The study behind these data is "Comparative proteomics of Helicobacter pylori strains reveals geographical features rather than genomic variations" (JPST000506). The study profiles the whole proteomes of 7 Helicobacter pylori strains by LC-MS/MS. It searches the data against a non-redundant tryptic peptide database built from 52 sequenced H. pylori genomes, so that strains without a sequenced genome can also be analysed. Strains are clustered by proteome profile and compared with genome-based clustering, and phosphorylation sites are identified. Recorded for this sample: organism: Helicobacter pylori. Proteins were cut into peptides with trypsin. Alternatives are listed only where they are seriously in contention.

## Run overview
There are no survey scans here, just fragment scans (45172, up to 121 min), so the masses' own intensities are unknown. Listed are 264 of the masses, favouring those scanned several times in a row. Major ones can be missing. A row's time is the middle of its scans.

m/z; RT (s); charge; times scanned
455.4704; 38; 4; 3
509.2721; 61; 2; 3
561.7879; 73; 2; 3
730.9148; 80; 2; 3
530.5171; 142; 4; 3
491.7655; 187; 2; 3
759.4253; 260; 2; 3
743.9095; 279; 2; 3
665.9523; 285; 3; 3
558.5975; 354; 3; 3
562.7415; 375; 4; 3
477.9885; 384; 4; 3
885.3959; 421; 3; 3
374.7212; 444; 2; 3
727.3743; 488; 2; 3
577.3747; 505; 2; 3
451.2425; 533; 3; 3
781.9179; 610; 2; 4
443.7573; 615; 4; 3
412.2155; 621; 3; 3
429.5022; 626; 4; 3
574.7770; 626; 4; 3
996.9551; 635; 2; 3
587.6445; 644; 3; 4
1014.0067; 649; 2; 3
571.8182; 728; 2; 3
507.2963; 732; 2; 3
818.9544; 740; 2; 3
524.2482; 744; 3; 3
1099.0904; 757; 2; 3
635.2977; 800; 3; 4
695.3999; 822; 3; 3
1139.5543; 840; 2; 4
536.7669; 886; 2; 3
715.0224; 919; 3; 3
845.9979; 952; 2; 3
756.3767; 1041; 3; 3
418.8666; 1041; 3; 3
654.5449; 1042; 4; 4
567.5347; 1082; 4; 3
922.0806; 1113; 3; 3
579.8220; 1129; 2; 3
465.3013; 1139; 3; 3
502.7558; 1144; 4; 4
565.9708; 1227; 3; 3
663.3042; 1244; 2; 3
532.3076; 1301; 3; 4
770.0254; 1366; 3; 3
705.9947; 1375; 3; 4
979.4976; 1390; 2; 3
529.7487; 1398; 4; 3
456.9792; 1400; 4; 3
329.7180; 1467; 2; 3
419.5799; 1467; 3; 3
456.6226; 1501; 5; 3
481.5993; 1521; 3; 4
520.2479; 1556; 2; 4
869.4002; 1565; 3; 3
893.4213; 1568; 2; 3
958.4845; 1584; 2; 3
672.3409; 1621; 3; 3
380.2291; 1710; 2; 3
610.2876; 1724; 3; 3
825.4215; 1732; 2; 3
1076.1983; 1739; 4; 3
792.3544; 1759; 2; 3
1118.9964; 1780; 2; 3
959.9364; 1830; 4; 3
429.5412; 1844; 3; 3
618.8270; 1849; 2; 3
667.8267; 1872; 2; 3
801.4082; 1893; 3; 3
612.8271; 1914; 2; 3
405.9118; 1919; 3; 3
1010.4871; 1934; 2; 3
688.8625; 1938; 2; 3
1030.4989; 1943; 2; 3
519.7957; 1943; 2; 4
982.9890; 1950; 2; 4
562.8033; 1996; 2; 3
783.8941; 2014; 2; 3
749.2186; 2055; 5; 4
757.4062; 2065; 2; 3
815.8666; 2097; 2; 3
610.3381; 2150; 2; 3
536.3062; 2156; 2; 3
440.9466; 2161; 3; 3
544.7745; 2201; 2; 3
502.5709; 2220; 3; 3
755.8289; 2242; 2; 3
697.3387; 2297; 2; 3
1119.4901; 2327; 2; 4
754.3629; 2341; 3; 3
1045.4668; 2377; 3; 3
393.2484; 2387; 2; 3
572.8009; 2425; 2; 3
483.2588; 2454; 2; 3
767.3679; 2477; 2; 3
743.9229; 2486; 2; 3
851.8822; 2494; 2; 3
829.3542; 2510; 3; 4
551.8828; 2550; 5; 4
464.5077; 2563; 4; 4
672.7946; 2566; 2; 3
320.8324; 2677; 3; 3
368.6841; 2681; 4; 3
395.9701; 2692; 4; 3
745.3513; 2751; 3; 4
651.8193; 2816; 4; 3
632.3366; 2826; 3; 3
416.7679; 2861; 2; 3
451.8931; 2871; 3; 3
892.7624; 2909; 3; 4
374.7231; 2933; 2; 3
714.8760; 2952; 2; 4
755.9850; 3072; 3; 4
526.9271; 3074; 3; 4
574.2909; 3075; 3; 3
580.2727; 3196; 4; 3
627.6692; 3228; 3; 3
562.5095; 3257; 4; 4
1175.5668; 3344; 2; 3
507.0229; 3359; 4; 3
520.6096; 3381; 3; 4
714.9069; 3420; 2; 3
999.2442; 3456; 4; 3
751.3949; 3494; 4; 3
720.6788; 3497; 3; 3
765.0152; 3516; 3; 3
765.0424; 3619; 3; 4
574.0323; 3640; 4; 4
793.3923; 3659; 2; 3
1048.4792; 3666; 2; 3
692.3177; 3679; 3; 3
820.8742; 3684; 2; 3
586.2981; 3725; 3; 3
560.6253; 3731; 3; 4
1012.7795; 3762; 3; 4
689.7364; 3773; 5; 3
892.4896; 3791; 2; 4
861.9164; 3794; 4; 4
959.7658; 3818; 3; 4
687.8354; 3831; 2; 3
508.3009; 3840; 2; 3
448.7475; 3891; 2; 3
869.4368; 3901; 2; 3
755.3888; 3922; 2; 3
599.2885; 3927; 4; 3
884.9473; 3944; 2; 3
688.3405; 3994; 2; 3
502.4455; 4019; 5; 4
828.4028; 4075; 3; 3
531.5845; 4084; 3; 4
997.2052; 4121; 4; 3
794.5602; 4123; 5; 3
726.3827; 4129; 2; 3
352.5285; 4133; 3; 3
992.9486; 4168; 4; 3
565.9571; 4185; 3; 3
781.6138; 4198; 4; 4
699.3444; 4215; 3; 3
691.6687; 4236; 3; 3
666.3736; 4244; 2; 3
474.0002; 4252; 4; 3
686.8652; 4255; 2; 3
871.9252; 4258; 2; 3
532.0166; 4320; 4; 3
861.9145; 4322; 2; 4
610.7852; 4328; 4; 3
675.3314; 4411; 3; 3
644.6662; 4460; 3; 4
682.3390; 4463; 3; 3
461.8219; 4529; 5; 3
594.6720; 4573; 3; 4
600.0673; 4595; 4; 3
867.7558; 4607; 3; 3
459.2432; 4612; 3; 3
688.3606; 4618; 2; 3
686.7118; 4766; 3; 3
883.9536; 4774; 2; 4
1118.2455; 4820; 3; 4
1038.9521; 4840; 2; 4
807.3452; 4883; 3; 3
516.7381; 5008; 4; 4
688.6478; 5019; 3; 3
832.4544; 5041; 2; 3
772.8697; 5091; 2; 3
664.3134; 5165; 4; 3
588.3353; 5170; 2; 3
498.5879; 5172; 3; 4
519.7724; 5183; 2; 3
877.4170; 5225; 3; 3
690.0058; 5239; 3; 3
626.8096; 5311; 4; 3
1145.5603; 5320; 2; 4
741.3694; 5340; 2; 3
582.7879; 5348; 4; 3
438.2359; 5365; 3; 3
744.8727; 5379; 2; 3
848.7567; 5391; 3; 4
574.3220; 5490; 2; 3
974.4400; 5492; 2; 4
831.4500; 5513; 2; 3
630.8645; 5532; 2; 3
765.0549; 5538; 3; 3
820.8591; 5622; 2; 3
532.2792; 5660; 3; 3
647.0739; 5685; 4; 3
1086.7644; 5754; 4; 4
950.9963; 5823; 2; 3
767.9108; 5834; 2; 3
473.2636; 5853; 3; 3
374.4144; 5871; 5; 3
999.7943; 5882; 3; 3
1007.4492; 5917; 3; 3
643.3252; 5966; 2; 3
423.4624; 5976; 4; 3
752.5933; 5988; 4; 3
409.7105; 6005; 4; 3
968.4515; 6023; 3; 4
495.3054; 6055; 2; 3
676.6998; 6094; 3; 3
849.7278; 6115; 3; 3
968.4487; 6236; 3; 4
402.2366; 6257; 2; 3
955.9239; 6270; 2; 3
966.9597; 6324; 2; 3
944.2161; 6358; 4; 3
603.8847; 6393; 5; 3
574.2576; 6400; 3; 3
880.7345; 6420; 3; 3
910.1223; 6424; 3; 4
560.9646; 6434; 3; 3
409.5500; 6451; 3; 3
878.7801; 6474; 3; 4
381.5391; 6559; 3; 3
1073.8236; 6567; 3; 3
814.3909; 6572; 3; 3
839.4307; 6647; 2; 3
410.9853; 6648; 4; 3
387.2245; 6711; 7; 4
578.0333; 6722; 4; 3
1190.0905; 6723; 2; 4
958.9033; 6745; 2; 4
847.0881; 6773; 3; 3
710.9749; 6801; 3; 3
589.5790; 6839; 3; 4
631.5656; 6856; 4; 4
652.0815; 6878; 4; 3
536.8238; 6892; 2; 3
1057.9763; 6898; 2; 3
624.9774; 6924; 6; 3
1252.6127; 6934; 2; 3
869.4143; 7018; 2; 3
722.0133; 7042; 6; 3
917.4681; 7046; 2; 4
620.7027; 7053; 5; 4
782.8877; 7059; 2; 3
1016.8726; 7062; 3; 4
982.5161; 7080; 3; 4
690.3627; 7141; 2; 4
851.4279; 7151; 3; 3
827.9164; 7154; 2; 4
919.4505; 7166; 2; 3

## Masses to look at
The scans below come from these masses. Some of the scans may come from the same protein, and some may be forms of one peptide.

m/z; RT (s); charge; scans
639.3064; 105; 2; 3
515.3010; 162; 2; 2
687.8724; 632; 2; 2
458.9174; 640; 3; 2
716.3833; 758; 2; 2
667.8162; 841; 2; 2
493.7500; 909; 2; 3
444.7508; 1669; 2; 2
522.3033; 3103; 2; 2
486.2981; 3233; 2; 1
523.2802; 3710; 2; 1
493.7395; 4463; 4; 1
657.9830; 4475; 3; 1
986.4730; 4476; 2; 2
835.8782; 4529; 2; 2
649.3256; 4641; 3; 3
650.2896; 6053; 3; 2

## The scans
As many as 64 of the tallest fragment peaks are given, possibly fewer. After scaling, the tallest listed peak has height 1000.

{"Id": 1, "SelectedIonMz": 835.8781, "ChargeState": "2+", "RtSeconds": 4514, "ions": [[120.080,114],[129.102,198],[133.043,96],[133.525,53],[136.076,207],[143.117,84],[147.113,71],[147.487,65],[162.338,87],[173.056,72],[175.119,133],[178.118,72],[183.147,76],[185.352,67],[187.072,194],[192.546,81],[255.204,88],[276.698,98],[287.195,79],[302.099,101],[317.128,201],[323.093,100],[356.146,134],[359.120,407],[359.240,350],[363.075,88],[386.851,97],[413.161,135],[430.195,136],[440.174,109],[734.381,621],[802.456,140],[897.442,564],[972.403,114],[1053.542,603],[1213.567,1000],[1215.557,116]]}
First choice: DGEGVC[Carbamidomethyl]GVYPYDIAR, 99%
What each peak is: 175.119 = y1 +R, 359.240 = y3 +IA, 734.381 = y6 +PYD, 897.442 = y7 +Y, 1053.542 = y9 +GV, 1213.567 = y10 +C[Carbamidomethyl], 173.056 = b2 +DG, 302.099 = b3 +E, 359.120 = b4 +G, 440.174 = b5-H2O, 187.072 = int. GE, 317.128 = int. GVC[Carbamidomethyl], 133.043 = imm. C(cam), 136.076 = imm. Y

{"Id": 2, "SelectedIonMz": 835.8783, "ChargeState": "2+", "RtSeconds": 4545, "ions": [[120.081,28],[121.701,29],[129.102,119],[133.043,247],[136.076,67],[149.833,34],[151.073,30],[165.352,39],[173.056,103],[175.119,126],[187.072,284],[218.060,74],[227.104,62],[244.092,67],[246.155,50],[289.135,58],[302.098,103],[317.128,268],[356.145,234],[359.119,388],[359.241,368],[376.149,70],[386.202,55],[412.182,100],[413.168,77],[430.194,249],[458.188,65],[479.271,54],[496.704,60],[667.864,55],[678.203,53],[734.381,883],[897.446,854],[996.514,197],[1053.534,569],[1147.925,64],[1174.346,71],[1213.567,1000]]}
The same precursor as scan 1. The peaks in common include that scan's b3, b4, y1, y3, y6, y7, y9 and y10.
First choice: DGEGVC[Carbamidomethyl]GVYPYDIAR, 99%
What each peak is: 175.119 = y1 +R, 246.155 = y2 +A, 359.241 = y3 +I, 734.381 = y6 +PYD, 897.446 = y7 +Y, 996.514 = y8 +V, 1053.534 = y9 +G, 1213.567 = y10 +C[Carbamidomethyl], 173.056 = b2 +DG, 302.098 = b3 +E, 359.119 = b4 +G, 458.188 = b5 +V, 430.194 = a5, 187.072 = int. GE, 218.060 = int. C[Carbamidomethyl]G, 244.092 = int. GEG, 317.128 = int. GVC[Carbamidomethyl], 376.149 = int. PYD, 133.043 = imm. C(cam), 136.076 = imm. Y

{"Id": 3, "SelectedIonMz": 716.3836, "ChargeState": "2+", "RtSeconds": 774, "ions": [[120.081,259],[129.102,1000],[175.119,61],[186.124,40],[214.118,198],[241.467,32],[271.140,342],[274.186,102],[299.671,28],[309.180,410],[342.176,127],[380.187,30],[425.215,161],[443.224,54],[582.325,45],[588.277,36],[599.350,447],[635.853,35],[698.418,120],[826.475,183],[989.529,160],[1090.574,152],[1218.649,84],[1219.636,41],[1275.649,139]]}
First choice: [Carbamidomethyl]-VGGATYQVPVEVR, 70%
What each peak is: 175.119 = y1 +R, 274.186 = y2 +V, 599.350 = y5 +PVE, 698.418 = y6 +V, 826.475 = y7 +Q, 989.529 = y8 +Y, 1090.574 = y9 +T, 1218.649 = y11 +GA, 214.118 = b2 +[Carbamidomethyl]-VG, 271.140 = b3 +G, 342.176 = b4 +A, 443.224 = b5 +T, 582.325 = y5-NH3, 425.215 = b5-H2O, 588.277 = b6-H2O, 129.102 = a1, 186.124 = a2

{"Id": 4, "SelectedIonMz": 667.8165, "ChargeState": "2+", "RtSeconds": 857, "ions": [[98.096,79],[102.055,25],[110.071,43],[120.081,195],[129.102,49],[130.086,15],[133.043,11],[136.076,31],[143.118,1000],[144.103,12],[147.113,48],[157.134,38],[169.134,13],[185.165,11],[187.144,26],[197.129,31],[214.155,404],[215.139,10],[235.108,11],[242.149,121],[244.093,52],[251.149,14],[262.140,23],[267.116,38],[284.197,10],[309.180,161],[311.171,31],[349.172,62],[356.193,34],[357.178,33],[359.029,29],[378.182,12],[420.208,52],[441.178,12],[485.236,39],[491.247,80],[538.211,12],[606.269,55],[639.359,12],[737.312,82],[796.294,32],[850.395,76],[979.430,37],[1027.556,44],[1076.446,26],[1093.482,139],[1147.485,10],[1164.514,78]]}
First choice: [Carbamidomethyl]-LANELMDAASDK, 80%
What each peak is: 147.113 = y1 +K, 262.140 = y2 +D, 349.172 = y3 +S, 420.208 = y4 +A, 491.247 = y5 +A, 606.269 = y6 +D, 737.312 = y7 +M, 850.395 = y8 +L, 979.430 = y9 +E, 1093.482 = y10 +N, 1164.514 = y11 +A, 242.149 = b2 +[Carbamidomethyl]-LA, 356.193 = b3 +N, 485.236 = b4 +E, 129.102 = y1-H2O, 130.086 = y1-NH3, 1076.446 = y10-NH3, 1147.485 = y11-NH3, 143.118 = a1, 214.155 = a2, 244.093 = int. NE, 357.178 = int. NEL, 102.055 = imm. E

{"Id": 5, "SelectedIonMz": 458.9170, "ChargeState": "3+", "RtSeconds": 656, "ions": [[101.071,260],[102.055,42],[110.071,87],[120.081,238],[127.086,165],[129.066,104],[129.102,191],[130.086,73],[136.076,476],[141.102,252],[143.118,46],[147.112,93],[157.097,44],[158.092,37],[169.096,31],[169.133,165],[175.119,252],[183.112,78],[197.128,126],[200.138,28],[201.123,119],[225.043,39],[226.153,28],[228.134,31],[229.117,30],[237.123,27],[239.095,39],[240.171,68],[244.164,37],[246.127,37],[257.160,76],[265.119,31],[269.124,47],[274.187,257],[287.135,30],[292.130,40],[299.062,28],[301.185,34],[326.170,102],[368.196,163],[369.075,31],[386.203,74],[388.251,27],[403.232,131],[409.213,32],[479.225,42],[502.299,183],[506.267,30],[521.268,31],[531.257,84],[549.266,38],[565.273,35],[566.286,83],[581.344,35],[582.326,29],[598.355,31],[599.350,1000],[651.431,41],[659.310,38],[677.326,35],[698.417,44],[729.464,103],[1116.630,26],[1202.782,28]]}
First choice: VGGATYQVPVEVR, 99%
What each peak is: 175.119 = y1 +R, 274.187 = y2 +V, 403.232 = y3 +E, 502.299 = y4 +V, 599.350 = y5 +P, 698.417 = y6 +V, 157.097 = b2 +VG, 386.203 = b5 +GAT, 549.266 = b6 +Y, 677.326 = b7 +Q, 158.092 = y1-NH3, 257.160 = y2-NH3, 581.344 = y5-H2O, 582.326 = y5-NH3, 368.196 = b5-H2O, 531.257 = b6-H2O, 659.310 = b7-H2O, 129.102 = a2, 521.268 = a6, 129.066 = int. GA, 169.133 = int. VP-CO, 197.128 = int. VP, 200.138 = int. QV-CO, 201.123 = int. VE-CO, 228.134 = int. QV, 229.117 = int. VE, 237.123 = int. TY-CO, 265.119 = int. TY, 287.135 = int. GGAT, 292.130 = int. YQ, 326.170 = int. PVE, 101.071 = imm. Q, 102.055 = imm. E, 136.076 = imm. Y

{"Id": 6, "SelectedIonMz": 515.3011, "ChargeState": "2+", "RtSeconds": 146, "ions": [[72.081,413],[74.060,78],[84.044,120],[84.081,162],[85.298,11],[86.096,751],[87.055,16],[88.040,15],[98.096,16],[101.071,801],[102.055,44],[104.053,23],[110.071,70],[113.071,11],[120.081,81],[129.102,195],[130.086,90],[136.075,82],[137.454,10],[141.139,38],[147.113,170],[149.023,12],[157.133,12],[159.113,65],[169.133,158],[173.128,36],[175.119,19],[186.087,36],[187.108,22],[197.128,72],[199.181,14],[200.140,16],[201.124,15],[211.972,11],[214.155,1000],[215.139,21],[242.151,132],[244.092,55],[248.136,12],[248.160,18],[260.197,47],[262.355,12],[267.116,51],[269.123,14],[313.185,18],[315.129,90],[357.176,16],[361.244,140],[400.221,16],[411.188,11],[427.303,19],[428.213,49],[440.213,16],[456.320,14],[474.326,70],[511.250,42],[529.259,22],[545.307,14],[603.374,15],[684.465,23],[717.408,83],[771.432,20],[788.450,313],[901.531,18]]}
First choice: QLDAILQTK, 90%; alternatively QLDAIQLTK, 10%
Two adjacent residues could be the other way round.
What each peak is for the first candidate: 147.113 = y1 +K, 248.160 = y2 +T, 788.450 = y7, 901.531 = y8 +L, 242.151 = b2 +QL, 357.176 = b3 +D, 428.213 = b4 +A, 129.102 = y1-H2O, 130.086 = y1-NH3, 411.188 = b4-NH3, 101.071 = a1, 214.155 = a2, 400.221 = a4, 74.060 = imm. T, 84.044 = imm. Q-NH3, 84.081 = imm. K-NH3, 86.096 = imm. L/I, 88.040 = imm. D

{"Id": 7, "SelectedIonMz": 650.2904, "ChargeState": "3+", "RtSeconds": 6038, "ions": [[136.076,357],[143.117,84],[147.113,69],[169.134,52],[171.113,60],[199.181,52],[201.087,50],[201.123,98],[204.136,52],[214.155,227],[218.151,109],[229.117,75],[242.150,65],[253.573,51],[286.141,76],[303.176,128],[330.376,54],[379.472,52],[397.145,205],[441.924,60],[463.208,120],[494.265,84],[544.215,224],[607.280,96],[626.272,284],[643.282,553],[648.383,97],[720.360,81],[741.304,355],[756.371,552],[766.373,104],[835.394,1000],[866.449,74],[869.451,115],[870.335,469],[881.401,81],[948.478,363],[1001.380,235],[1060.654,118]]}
First choice: TREYGLDLMEDYC[Carbamidomethyl]GAR, 99%
What each peak is: 303.176 = y3 +GAR, 463.208 = y4 +C[Carbamidomethyl], 626.272 = y5 +Y, 741.304 = y6 +D, 870.335 = y7 +E, 1001.380 = y8 +M, 607.280 = b5, 720.360 = b6 +L, 835.394 = b7 +D, 948.478 = b8 +L, 143.117 = int. GL-CO, 171.113 = int. GL, 201.123 = int. LD-CO, 229.117 = int. LD, 286.141 = int. GLD, 136.076 = imm. Y

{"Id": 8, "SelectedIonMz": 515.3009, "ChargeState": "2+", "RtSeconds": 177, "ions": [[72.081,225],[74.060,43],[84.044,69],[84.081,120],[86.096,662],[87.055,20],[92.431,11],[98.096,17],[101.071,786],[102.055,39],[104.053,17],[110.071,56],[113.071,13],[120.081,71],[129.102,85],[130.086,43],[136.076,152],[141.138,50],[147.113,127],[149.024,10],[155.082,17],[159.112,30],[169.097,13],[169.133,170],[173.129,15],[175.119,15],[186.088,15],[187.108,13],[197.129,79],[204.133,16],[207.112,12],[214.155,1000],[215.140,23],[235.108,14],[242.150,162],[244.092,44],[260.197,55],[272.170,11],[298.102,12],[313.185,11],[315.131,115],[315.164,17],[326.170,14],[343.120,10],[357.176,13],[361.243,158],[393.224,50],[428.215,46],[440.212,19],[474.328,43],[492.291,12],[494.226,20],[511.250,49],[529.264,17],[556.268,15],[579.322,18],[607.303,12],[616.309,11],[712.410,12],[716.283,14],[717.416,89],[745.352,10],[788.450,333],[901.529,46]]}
Same precursor as scan 6. Recurring here: that scan's b2, b3, b4, y1, y7 and y8.
First choice: QLDAILQTK, 85%; alternatively QLDAIQLTK, 5%
Two adjacent residues could be the other way round.
What each peak is for the first candidate: 147.113 = y1 +K, 788.450 = y7, 901.529 = y8 +L, 242.150 = b2 +QL, 357.176 = b3 +D, 428.215 = b4 +A, 129.102 = y1-H2O, 130.086 = y1-NH3, 101.071 = a1, 214.155 = a2, 74.060 = imm. T, 84.044 = imm. Q-NH3, 84.081 = imm. K-NH3, 86.096 = imm. L/I

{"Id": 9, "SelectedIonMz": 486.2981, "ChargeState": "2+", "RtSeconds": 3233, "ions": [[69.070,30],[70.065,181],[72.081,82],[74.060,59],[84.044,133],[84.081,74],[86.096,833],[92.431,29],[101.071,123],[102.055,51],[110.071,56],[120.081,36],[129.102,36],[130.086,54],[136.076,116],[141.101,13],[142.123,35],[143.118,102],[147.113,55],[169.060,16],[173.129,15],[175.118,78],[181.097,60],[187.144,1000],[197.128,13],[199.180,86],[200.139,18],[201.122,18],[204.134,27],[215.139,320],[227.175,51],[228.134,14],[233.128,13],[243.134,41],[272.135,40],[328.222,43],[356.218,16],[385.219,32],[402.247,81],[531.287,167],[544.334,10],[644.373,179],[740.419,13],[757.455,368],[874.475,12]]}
First choice: TILLELNR, 99%
What each peak is: 175.118 = y1 +R, 402.247 = y3 +LN, 531.287 = y4 +E, 644.373 = y5 +L, 757.455 = y6 +L, 215.139 = b2 +TI, 328.222 = b3 +L, 272.135 = y2-NH3, 385.219 = y3-NH3, 197.128 = b2-H2O, 74.060 = a1, 187.144 = a2, 199.180 = int. IL-CO, 200.139 = int. LN-CO, 227.175 = int. IL, 228.134 = int. LN, 243.134 = int. LE, 356.218 = int. LLE, 84.044 = imm. E-H2O, 86.096 = imm. L/I, 102.055 = imm. E

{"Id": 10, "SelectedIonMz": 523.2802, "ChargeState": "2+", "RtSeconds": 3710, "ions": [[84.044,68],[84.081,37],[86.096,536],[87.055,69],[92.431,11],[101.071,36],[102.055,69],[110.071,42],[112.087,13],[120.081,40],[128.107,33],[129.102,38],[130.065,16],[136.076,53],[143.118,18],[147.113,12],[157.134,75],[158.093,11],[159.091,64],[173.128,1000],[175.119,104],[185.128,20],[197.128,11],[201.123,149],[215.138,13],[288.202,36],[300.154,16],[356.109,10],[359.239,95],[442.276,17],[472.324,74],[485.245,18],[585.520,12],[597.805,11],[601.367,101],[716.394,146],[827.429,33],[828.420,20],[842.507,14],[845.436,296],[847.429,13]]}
First choice: SIEDELALR, 99%
What each peak is: 175.119 = y1 +R, 288.202 = y2 +L, 359.239 = y3 +A, 472.324 = y4 +L, 601.367 = y5 +E, 716.394 = y6 +D, 845.436 = y7 +E, 201.123 = b2 +SI, 158.093 = y1-NH3, 827.429 = y7-H2O, 173.128 = a2, 157.134 = int. LA-CO, 185.128 = int. LA, 84.044 = imm. E-H2O, 86.096 = imm. L/I, 102.055 = imm. E, 112.087 = imm. R-NH3

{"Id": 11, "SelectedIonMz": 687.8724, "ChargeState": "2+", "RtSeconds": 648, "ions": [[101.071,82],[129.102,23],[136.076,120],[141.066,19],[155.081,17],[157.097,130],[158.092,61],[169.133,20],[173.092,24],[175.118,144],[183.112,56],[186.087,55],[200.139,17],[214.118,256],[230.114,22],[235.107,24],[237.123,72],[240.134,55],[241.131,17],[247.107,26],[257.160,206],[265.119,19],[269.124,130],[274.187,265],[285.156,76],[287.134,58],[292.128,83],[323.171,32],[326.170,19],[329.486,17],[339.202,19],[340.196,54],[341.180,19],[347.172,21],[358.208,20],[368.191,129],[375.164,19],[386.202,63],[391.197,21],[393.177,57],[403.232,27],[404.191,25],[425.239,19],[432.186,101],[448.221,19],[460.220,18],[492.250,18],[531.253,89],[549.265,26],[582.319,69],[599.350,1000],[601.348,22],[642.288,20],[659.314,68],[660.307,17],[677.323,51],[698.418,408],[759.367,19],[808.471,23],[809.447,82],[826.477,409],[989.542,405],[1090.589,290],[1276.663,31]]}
The same neutral mass as scan 5, at another charge and at about the same time. Shared peaks include that scan's b5, b6, b7, y1, y2, y3, y5 and y6.
First choice: VGGATYQVPVEVR, 99%
What each peak is: 175.118 = y1 +R, 274.187 = y2 +V, 403.232 = y3 +E, 599.350 = y5 +PV, 698.418 = y6 +V, 826.477 = y7 +Q, 989.542 = y8 +Y, 1090.589 = y9 +T, 157.097 = b2 +VG, 214.118 = b3 +G, 285.156 = b4 +A, 386.202 = b5 +T, 549.265 = b6 +Y, 677.323 = b7 +Q, 158.092 = y1-NH3, 257.160 = y2-NH3, 582.319 = y5-NH3, 808.471 = y7-H2O, 809.447 = y7-NH3, 368.191 = b5-H2O, 531.253 = b6-H2O, 659.314 = b7-H2O, 759.367 = b8-NH3, 129.102 = a2, 358.208 = a5, 155.081 = int. AT-H2O, 173.092 = int. AT, 186.087 = int. GGA, 230.114 = int. GAT, 237.123 = int. TY-CO, 247.107 = int. TY-H2O, 265.119 = int. TY, 287.134 = int. GGAT, 292.128 = int. YQ, 326.170 = int. PVE, 375.164 = int. TYQ-H2O, 391.197 = int. YQV, 393.177 = int. TYQ, 425.239 = int. VPVE, 101.071 = imm. Q, 136.076 = imm. Y

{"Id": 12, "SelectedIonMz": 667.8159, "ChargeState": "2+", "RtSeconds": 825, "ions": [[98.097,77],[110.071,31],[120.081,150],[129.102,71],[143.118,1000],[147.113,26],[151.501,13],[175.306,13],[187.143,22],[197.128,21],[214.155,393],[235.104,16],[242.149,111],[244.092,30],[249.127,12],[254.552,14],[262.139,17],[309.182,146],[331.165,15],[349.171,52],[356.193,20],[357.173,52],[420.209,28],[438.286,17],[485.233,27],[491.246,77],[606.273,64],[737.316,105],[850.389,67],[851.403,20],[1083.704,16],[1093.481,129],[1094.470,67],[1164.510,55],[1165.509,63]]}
First choice: [Carbamidomethyl]-LANELMDAASDK, 85%
What each peak is: 147.113 = y1 +K, 262.139 = y2 +D, 349.171 = y3 +S, 420.209 = y4 +A, 491.246 = y5 +A, 606.273 = y6 +D, 737.316 = y7 +M, 850.389 = y8 +L, 1093.481 = y10 +NE, 1164.510 = y11 +A, 242.149 = b2 +[Carbamidomethyl]-LA, 356.193 = b3 +N, 485.233 = b4 +E, 129.102 = y1-H2O, 331.165 = y3-H2O, 143.118 = a1, 214.155 = a2, 244.092 = int. NE, 357.173 = int. NEL, 1165.509 = y11 M+1

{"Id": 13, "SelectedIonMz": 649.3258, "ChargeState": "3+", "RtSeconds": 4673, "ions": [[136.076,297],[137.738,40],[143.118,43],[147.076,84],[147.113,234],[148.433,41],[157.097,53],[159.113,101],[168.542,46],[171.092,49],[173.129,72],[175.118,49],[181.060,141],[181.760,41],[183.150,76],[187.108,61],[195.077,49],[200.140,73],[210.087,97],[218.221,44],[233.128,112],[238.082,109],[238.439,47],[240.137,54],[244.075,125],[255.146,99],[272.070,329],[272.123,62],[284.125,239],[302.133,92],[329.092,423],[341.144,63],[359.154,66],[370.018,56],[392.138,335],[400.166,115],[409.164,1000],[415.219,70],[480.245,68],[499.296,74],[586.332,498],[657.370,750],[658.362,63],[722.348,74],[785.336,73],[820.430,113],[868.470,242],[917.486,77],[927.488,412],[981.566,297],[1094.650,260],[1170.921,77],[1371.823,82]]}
First choice: no peptide assigned

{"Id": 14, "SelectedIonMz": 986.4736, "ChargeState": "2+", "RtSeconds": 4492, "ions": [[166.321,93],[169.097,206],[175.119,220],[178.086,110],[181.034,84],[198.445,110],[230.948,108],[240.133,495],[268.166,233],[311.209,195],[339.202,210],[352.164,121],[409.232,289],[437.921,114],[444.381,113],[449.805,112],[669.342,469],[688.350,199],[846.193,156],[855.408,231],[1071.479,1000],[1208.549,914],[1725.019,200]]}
First choice: GELGFFIHSEGEPYPHR, 90%
What each peak is: 175.119 = y1 +R, 409.232 = y3 +PH, 669.342 = y5 +PY, 855.408 = y7 +GE, 1071.479 = y9 +SE, 1208.549 = y10 +H, 352.164 = int. GFF

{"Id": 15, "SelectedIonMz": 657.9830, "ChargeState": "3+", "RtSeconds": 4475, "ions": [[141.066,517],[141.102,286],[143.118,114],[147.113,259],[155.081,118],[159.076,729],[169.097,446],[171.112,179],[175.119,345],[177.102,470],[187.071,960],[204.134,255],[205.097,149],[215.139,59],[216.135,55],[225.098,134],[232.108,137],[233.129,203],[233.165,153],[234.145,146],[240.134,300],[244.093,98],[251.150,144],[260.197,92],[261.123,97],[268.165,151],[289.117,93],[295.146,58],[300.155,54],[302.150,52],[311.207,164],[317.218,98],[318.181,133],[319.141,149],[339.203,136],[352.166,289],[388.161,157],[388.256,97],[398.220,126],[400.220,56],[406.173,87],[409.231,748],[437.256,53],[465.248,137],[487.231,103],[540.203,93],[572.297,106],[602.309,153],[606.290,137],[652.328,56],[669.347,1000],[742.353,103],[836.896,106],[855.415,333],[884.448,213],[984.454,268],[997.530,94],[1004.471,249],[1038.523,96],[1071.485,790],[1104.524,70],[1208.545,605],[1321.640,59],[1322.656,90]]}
Same neutral mass as scan 14, at another charge and at about the same time. Shared peaks include that scan's y1, y3, y5, y7, y9 and y10.
First choice: GELGFFIHSEGEPYPHR, 99%
What each peak is: 175.119 = y1 +R, 409.231 = y3 +PH, 572.297 = y4 +Y, 669.347 = y5 +P, 855.415 = y7 +GE, 984.454 = y8 +E, 1071.485 = y9 +S, 1208.545 = y10 +H, 1321.640 = y11 +I, 836.896 = y14²⁺ +GFF, 187.071 = b2 +GE, 300.155 = b3 +L, 159.076 = a2, 143.118 = int. LG-CO, 171.112 = int. LG, 177.102 = int. GF-CO, 205.097 = int. GF, 225.098 = int. HS, 233.129 = int. PY-CO, 251.150 = int. IH, 261.123 = int. PY, 295.146 = int. FF, 318.181 = int. LGF, 352.166 = int. GFF, 398.220 = int. FIH, 465.248 = int. LGFF
Probable second peptide in the scan: VGDKVEAGQIIADGPSMDRGELALGK (4+, m/z 657.34): 147.113 = y1, 204.134 = y2, 317.218 = y3, 388.256 = y4, 400.220 = b4, 884.448 = b9, 997.530 = b10

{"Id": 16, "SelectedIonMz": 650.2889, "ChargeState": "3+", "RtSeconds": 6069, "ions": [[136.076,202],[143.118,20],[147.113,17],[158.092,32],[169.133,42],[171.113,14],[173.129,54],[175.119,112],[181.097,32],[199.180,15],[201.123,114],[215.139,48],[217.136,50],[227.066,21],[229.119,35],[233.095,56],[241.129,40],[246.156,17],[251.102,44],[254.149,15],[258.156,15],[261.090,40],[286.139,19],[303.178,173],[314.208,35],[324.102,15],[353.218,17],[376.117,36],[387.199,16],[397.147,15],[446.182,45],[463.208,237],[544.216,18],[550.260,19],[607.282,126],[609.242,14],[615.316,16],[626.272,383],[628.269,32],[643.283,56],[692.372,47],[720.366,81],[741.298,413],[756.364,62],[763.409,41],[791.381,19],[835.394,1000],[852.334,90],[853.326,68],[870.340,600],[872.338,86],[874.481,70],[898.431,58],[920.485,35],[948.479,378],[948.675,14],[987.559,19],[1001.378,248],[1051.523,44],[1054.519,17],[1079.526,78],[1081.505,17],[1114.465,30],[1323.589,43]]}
Same precursor as scan 7. Recurring here: scan 7's b7, b8, y3, y4, y5, y6, y7 and y8.
First choice: TREYGLDLMEDYC[Carbamidomethyl]GAR, 99%
What each peak is: 175.119 = y1 +R, 246.156 = y2 +A, 303.178 = y3 +G, 463.208 = y4 +C[Carbamidomethyl], 626.272 = y5 +Y, 741.298 = y6 +D, 870.340 = y7 +E, 1001.378 = y8 +M, 1114.465 = y9 +L, 258.156 = b2 +TR, 387.199 = b3 +E, 550.260 = b4 +Y, 607.282 = b5 +G, 720.366 = b6 +L, 835.394 = b7 +D, 948.479 = b8 +L, 1079.526 = b9 +M, 1323.589 = b11 +ED, 158.092 = y1-NH3, 446.182 = y4-NH3, 609.242 = y5-NH3, 852.334 = y7-H2O, 241.129 = b2-NH3, 692.372 = a6, 920.485 = a8, 1051.523 = a9, 143.118 = int. GL-CO, 171.113 = int. GL, 201.123 = int. LD-CO, 229.119 = int. LD, 233.095 = int. ME-CO, 261.090 = int. ME, 286.139 = int. GLD, 324.102 = int. YC[Carbamidomethyl], 376.117 = int. MED, 136.076 = imm. Y

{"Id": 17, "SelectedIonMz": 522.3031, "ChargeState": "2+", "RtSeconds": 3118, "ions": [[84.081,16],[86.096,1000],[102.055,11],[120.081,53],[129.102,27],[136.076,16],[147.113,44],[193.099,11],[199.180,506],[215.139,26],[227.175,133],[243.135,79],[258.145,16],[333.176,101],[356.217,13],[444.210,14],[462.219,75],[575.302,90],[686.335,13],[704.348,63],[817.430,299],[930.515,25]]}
First choice: LILELEGEK, 99%
What each peak is: 147.113 = y1 +K, 333.176 = y3 +GE, 462.219 = y4 +E, 575.302 = y5 +L, 704.348 = y6 +E, 817.430 = y7 +L, 930.515 = y8 +I, 227.175 = b2 +LI, 129.102 = y1-H2O, 258.145 = y2-H2O, 444.210 = y4-H2O, 686.335 = y6-H2O, 199.180 = a2, 215.139 = int. LE-CO, 243.135 = int. LE, 356.217 = int. ILE, 84.081 = imm. K-NH3, 86.096 = imm. L/I, 102.055 = imm. E

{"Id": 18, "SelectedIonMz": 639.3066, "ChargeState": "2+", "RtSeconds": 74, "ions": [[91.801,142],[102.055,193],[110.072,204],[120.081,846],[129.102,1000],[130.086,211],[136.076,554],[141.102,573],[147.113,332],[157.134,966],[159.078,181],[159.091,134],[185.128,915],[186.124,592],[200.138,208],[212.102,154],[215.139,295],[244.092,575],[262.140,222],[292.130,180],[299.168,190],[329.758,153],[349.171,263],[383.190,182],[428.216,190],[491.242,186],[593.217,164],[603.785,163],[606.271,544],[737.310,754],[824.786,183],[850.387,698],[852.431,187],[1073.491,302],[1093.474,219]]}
Against scan 12, the neutral mass is about 57.02 Da lighter. Recurring here: that scan's y1, y2, y3, y5, y6, y7, y8 and y10. Shifted by that mass: scan 12's b2 to 185.128, b3 to 299.168, b4 to 428.216.
First choice: LANELMDAASDK, 99%
What each peak is: 147.113 = y1 +K, 262.140 = y2 +D, 349.171 = y3 +S, 491.242 = y5 +AA, 606.271 = y6 +D, 737.310 = y7 +M, 850.387 = y8 +L, 1093.474 = y10 +NE, 185.128 = b2 +LA, 299.168 = b3 +N, 428.216 = b4 +E, 129.102 = y1-H2O, 130.086 = y1-NH3, 157.134 = a2, 159.078 = int. AS, 244.092 = int. NE, 102.055 = imm. E

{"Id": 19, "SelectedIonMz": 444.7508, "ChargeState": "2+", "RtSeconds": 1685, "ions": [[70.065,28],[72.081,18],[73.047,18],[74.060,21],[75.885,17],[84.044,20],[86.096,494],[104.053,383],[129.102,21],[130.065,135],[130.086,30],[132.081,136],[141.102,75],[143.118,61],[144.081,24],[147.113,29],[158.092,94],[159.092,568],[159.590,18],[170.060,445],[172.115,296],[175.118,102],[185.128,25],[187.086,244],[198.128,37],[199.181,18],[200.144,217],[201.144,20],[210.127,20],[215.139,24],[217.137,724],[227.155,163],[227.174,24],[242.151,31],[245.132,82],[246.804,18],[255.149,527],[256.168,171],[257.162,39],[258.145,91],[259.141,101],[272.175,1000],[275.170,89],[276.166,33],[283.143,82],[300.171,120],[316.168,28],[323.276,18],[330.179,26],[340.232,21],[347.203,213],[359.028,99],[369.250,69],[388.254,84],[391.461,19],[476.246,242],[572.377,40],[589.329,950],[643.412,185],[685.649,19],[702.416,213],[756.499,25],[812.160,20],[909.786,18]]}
First choice: WILEATR, 99%
What each peak is: 175.118 = y1 +R, 276.166 = y2 +T, 347.203 = y3 +A, 476.246 = y4 +E, 589.329 = y5 +L, 702.416 = y6 +I, 300.171 = b2 +WI, 158.092 = y1-NH3, 259.141 = y2-NH3, 330.179 = y3-NH3, 272.175 = a2, 199.181 = int. IL-CO, 227.174 = int. IL, 74.060 = imm. T, 84.044 = imm. E-H2O, 86.096 = imm. L/I, 159.092 = imm. W
Probable second peptide in the scan: MLAALLQK (2+, m/z 444.27): 147.113 = y1, 245.132 = b2, 275.170 = y2, 316.168 = b3, 388.254 = y3, 572.377 = y5, 643.412 = y6, 756.499 = y7

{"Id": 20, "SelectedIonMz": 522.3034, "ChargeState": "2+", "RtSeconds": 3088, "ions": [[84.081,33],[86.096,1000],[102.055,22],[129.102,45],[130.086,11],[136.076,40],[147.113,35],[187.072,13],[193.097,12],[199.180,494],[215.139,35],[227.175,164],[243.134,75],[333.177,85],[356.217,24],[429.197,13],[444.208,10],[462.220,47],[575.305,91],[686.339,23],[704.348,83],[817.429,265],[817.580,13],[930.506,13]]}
The same precursor as scan 17. Recurring here: that scan's b2, y1, y3, y4, y5, y6, y7 and y8.
First choice: LILELEGEK, 99%
What each peak is: 147.113 = y1 +K, 333.177 = y3 +GE, 462.220 = y4 +E, 575.305 = y5 +L, 704.348 = y6 +E, 817.429 = y7 +L, 930.506 = y8 +I, 227.175 = b2 +LI, 129.102 = y1-H2O, 130.086 = y1-NH3, 444.208 = y4-H2O, 686.339 = y6-H2O, 199.180 = a2, 187.072 = int. EG, 215.139 = int. LE-CO, 243.134 = int. LE, 356.217 = int. ILE, 429.197 = int. ELEG, 84.081 = imm. K-NH3, 86.096 = imm. L/I, 102.055 = imm. E

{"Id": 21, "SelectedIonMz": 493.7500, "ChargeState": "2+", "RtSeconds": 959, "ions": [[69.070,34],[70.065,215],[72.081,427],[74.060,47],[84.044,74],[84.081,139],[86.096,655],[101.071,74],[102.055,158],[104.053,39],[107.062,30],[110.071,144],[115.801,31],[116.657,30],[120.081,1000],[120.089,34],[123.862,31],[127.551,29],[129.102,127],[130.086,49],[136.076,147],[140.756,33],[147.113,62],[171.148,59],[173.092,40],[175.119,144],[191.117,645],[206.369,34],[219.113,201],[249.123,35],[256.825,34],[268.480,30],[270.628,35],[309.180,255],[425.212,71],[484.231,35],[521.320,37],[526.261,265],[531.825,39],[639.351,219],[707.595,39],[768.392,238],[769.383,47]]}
First choice: AFEITSYR, 98%
What each peak is: 175.119 = y1 +R, 425.212 = y3 +SY, 526.261 = y4 +T, 639.351 = y5 +I, 768.392 = y6 +E, 219.113 = b2 +AF, 191.117 = a2, 74.060 = imm. T, 84.044 = imm. E-H2O, 86.096 = imm. L/I, 102.055 = imm. E, 120.081 = imm. F, 136.076 = imm. Y

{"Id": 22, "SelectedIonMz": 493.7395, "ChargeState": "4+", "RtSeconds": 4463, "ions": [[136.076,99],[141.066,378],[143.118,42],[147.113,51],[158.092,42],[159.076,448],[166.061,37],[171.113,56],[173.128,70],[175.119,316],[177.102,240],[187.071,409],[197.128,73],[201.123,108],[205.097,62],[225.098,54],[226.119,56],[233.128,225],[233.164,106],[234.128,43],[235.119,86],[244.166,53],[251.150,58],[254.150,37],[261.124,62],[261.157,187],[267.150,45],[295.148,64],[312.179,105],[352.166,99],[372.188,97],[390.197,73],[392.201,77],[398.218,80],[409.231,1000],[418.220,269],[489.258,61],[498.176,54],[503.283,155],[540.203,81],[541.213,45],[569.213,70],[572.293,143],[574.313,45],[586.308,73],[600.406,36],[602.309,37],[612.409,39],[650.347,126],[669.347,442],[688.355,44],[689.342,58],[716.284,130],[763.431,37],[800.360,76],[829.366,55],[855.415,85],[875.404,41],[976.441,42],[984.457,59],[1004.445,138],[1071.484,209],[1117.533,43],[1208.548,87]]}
Same neutral mass as scan 15, in a different charge state and at about the same time. Shared peaks include that scan's y1, y3, y4, y5, y7, y8, y9 and y10.
First choice: GELGFFIHSEGEPYPHR, 99%
What each peak is: 175.119 = y1 +R, 312.179 = y2 +H, 409.231 = y3 +P, 572.293 = y4 +Y, 669.347 = y5 +P, 855.415 = y7 +GE, 984.457 = y8 +E, 1071.484 = y9 +S, 1208.548 = y10 +H, 187.071 = b2 +GE, 1117.533 = b10, 158.092 = y1-NH3, 295.148 = y2-NH3, 392.201 = y3-NH3, 159.076 = a2, 143.118 = int. LG-CO, 171.113 = int. LG, 177.102 = int. GF-CO, 205.097 = int. GF, 225.098 = int. HS, 233.128 = int. PY-CO, 235.119 = int. PH, 251.150 = int. IH, 261.124 = int. PY, 352.166 = int. GFF, 398.218 = int. FIH, 136.076 = imm. Y

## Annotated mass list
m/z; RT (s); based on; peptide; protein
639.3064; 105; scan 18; LANELMDAASDK; rpsG
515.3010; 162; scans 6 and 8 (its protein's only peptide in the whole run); QLDAILQTK; Uncharacterized protein (A0A7Z6X6E3) (rests on one peptide)
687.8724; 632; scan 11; VGGATYQVPVEVR; rpsG
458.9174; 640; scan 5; VGGATYQVPVEVR; rpsG
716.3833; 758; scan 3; [Carbamidomethyl]-VGGATYQVPVEVR (uncertain); rpsG, if the peptide is right
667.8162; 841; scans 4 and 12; [Carbamidomethyl]-LANELMDAASDK; rpsG
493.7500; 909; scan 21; AFEITSYR; uvrB
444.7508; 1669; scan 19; WILEATR; rpsG
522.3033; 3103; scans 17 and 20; LILELEGEK; nuoD
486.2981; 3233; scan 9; TILLELNR; nuoD
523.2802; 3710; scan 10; SIEDELALR; uvrB
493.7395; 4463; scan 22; GELGFFIHSEGEPYPHR; nuoD
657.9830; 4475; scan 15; GELGFFIHSEGEPYPHR; nuoD
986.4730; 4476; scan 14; GELGFFIHSEGEPYPHR; nuoD
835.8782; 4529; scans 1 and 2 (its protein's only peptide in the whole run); DGEGVC[Carbamidomethyl]GVYPYDIAR; clpS (rests on one peptide)
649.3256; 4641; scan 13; unlabelled; -
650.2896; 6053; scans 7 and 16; TREYGLDLMEDYC[Carbamidomethyl]GAR; nuoD

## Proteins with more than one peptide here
- Scans 5, 11, 12, 18 and 19: 3 peptides of Small ribosomal subunit protein uS7 (rpsG, P66609). These scans cover residues 79-91, 102-108 and 119-130 of its 155 residues. Scans 3 and 4 may belong here too.
- Scans 7, 9, 14, 15, 16, 17, 20 and 22: 4 peptides of NADH-quinone oxidoreductase subunit D (nuoD, O25853). These scans cover residues 41-49, 116-123, 150-165 and 351-367 of its 409 residues.
- Scans 10 and 21: 2 peptides of UvrABC system protein B (uvrB, P94846). These scans cover residues 261-269 and 566-573 of its 658 residues.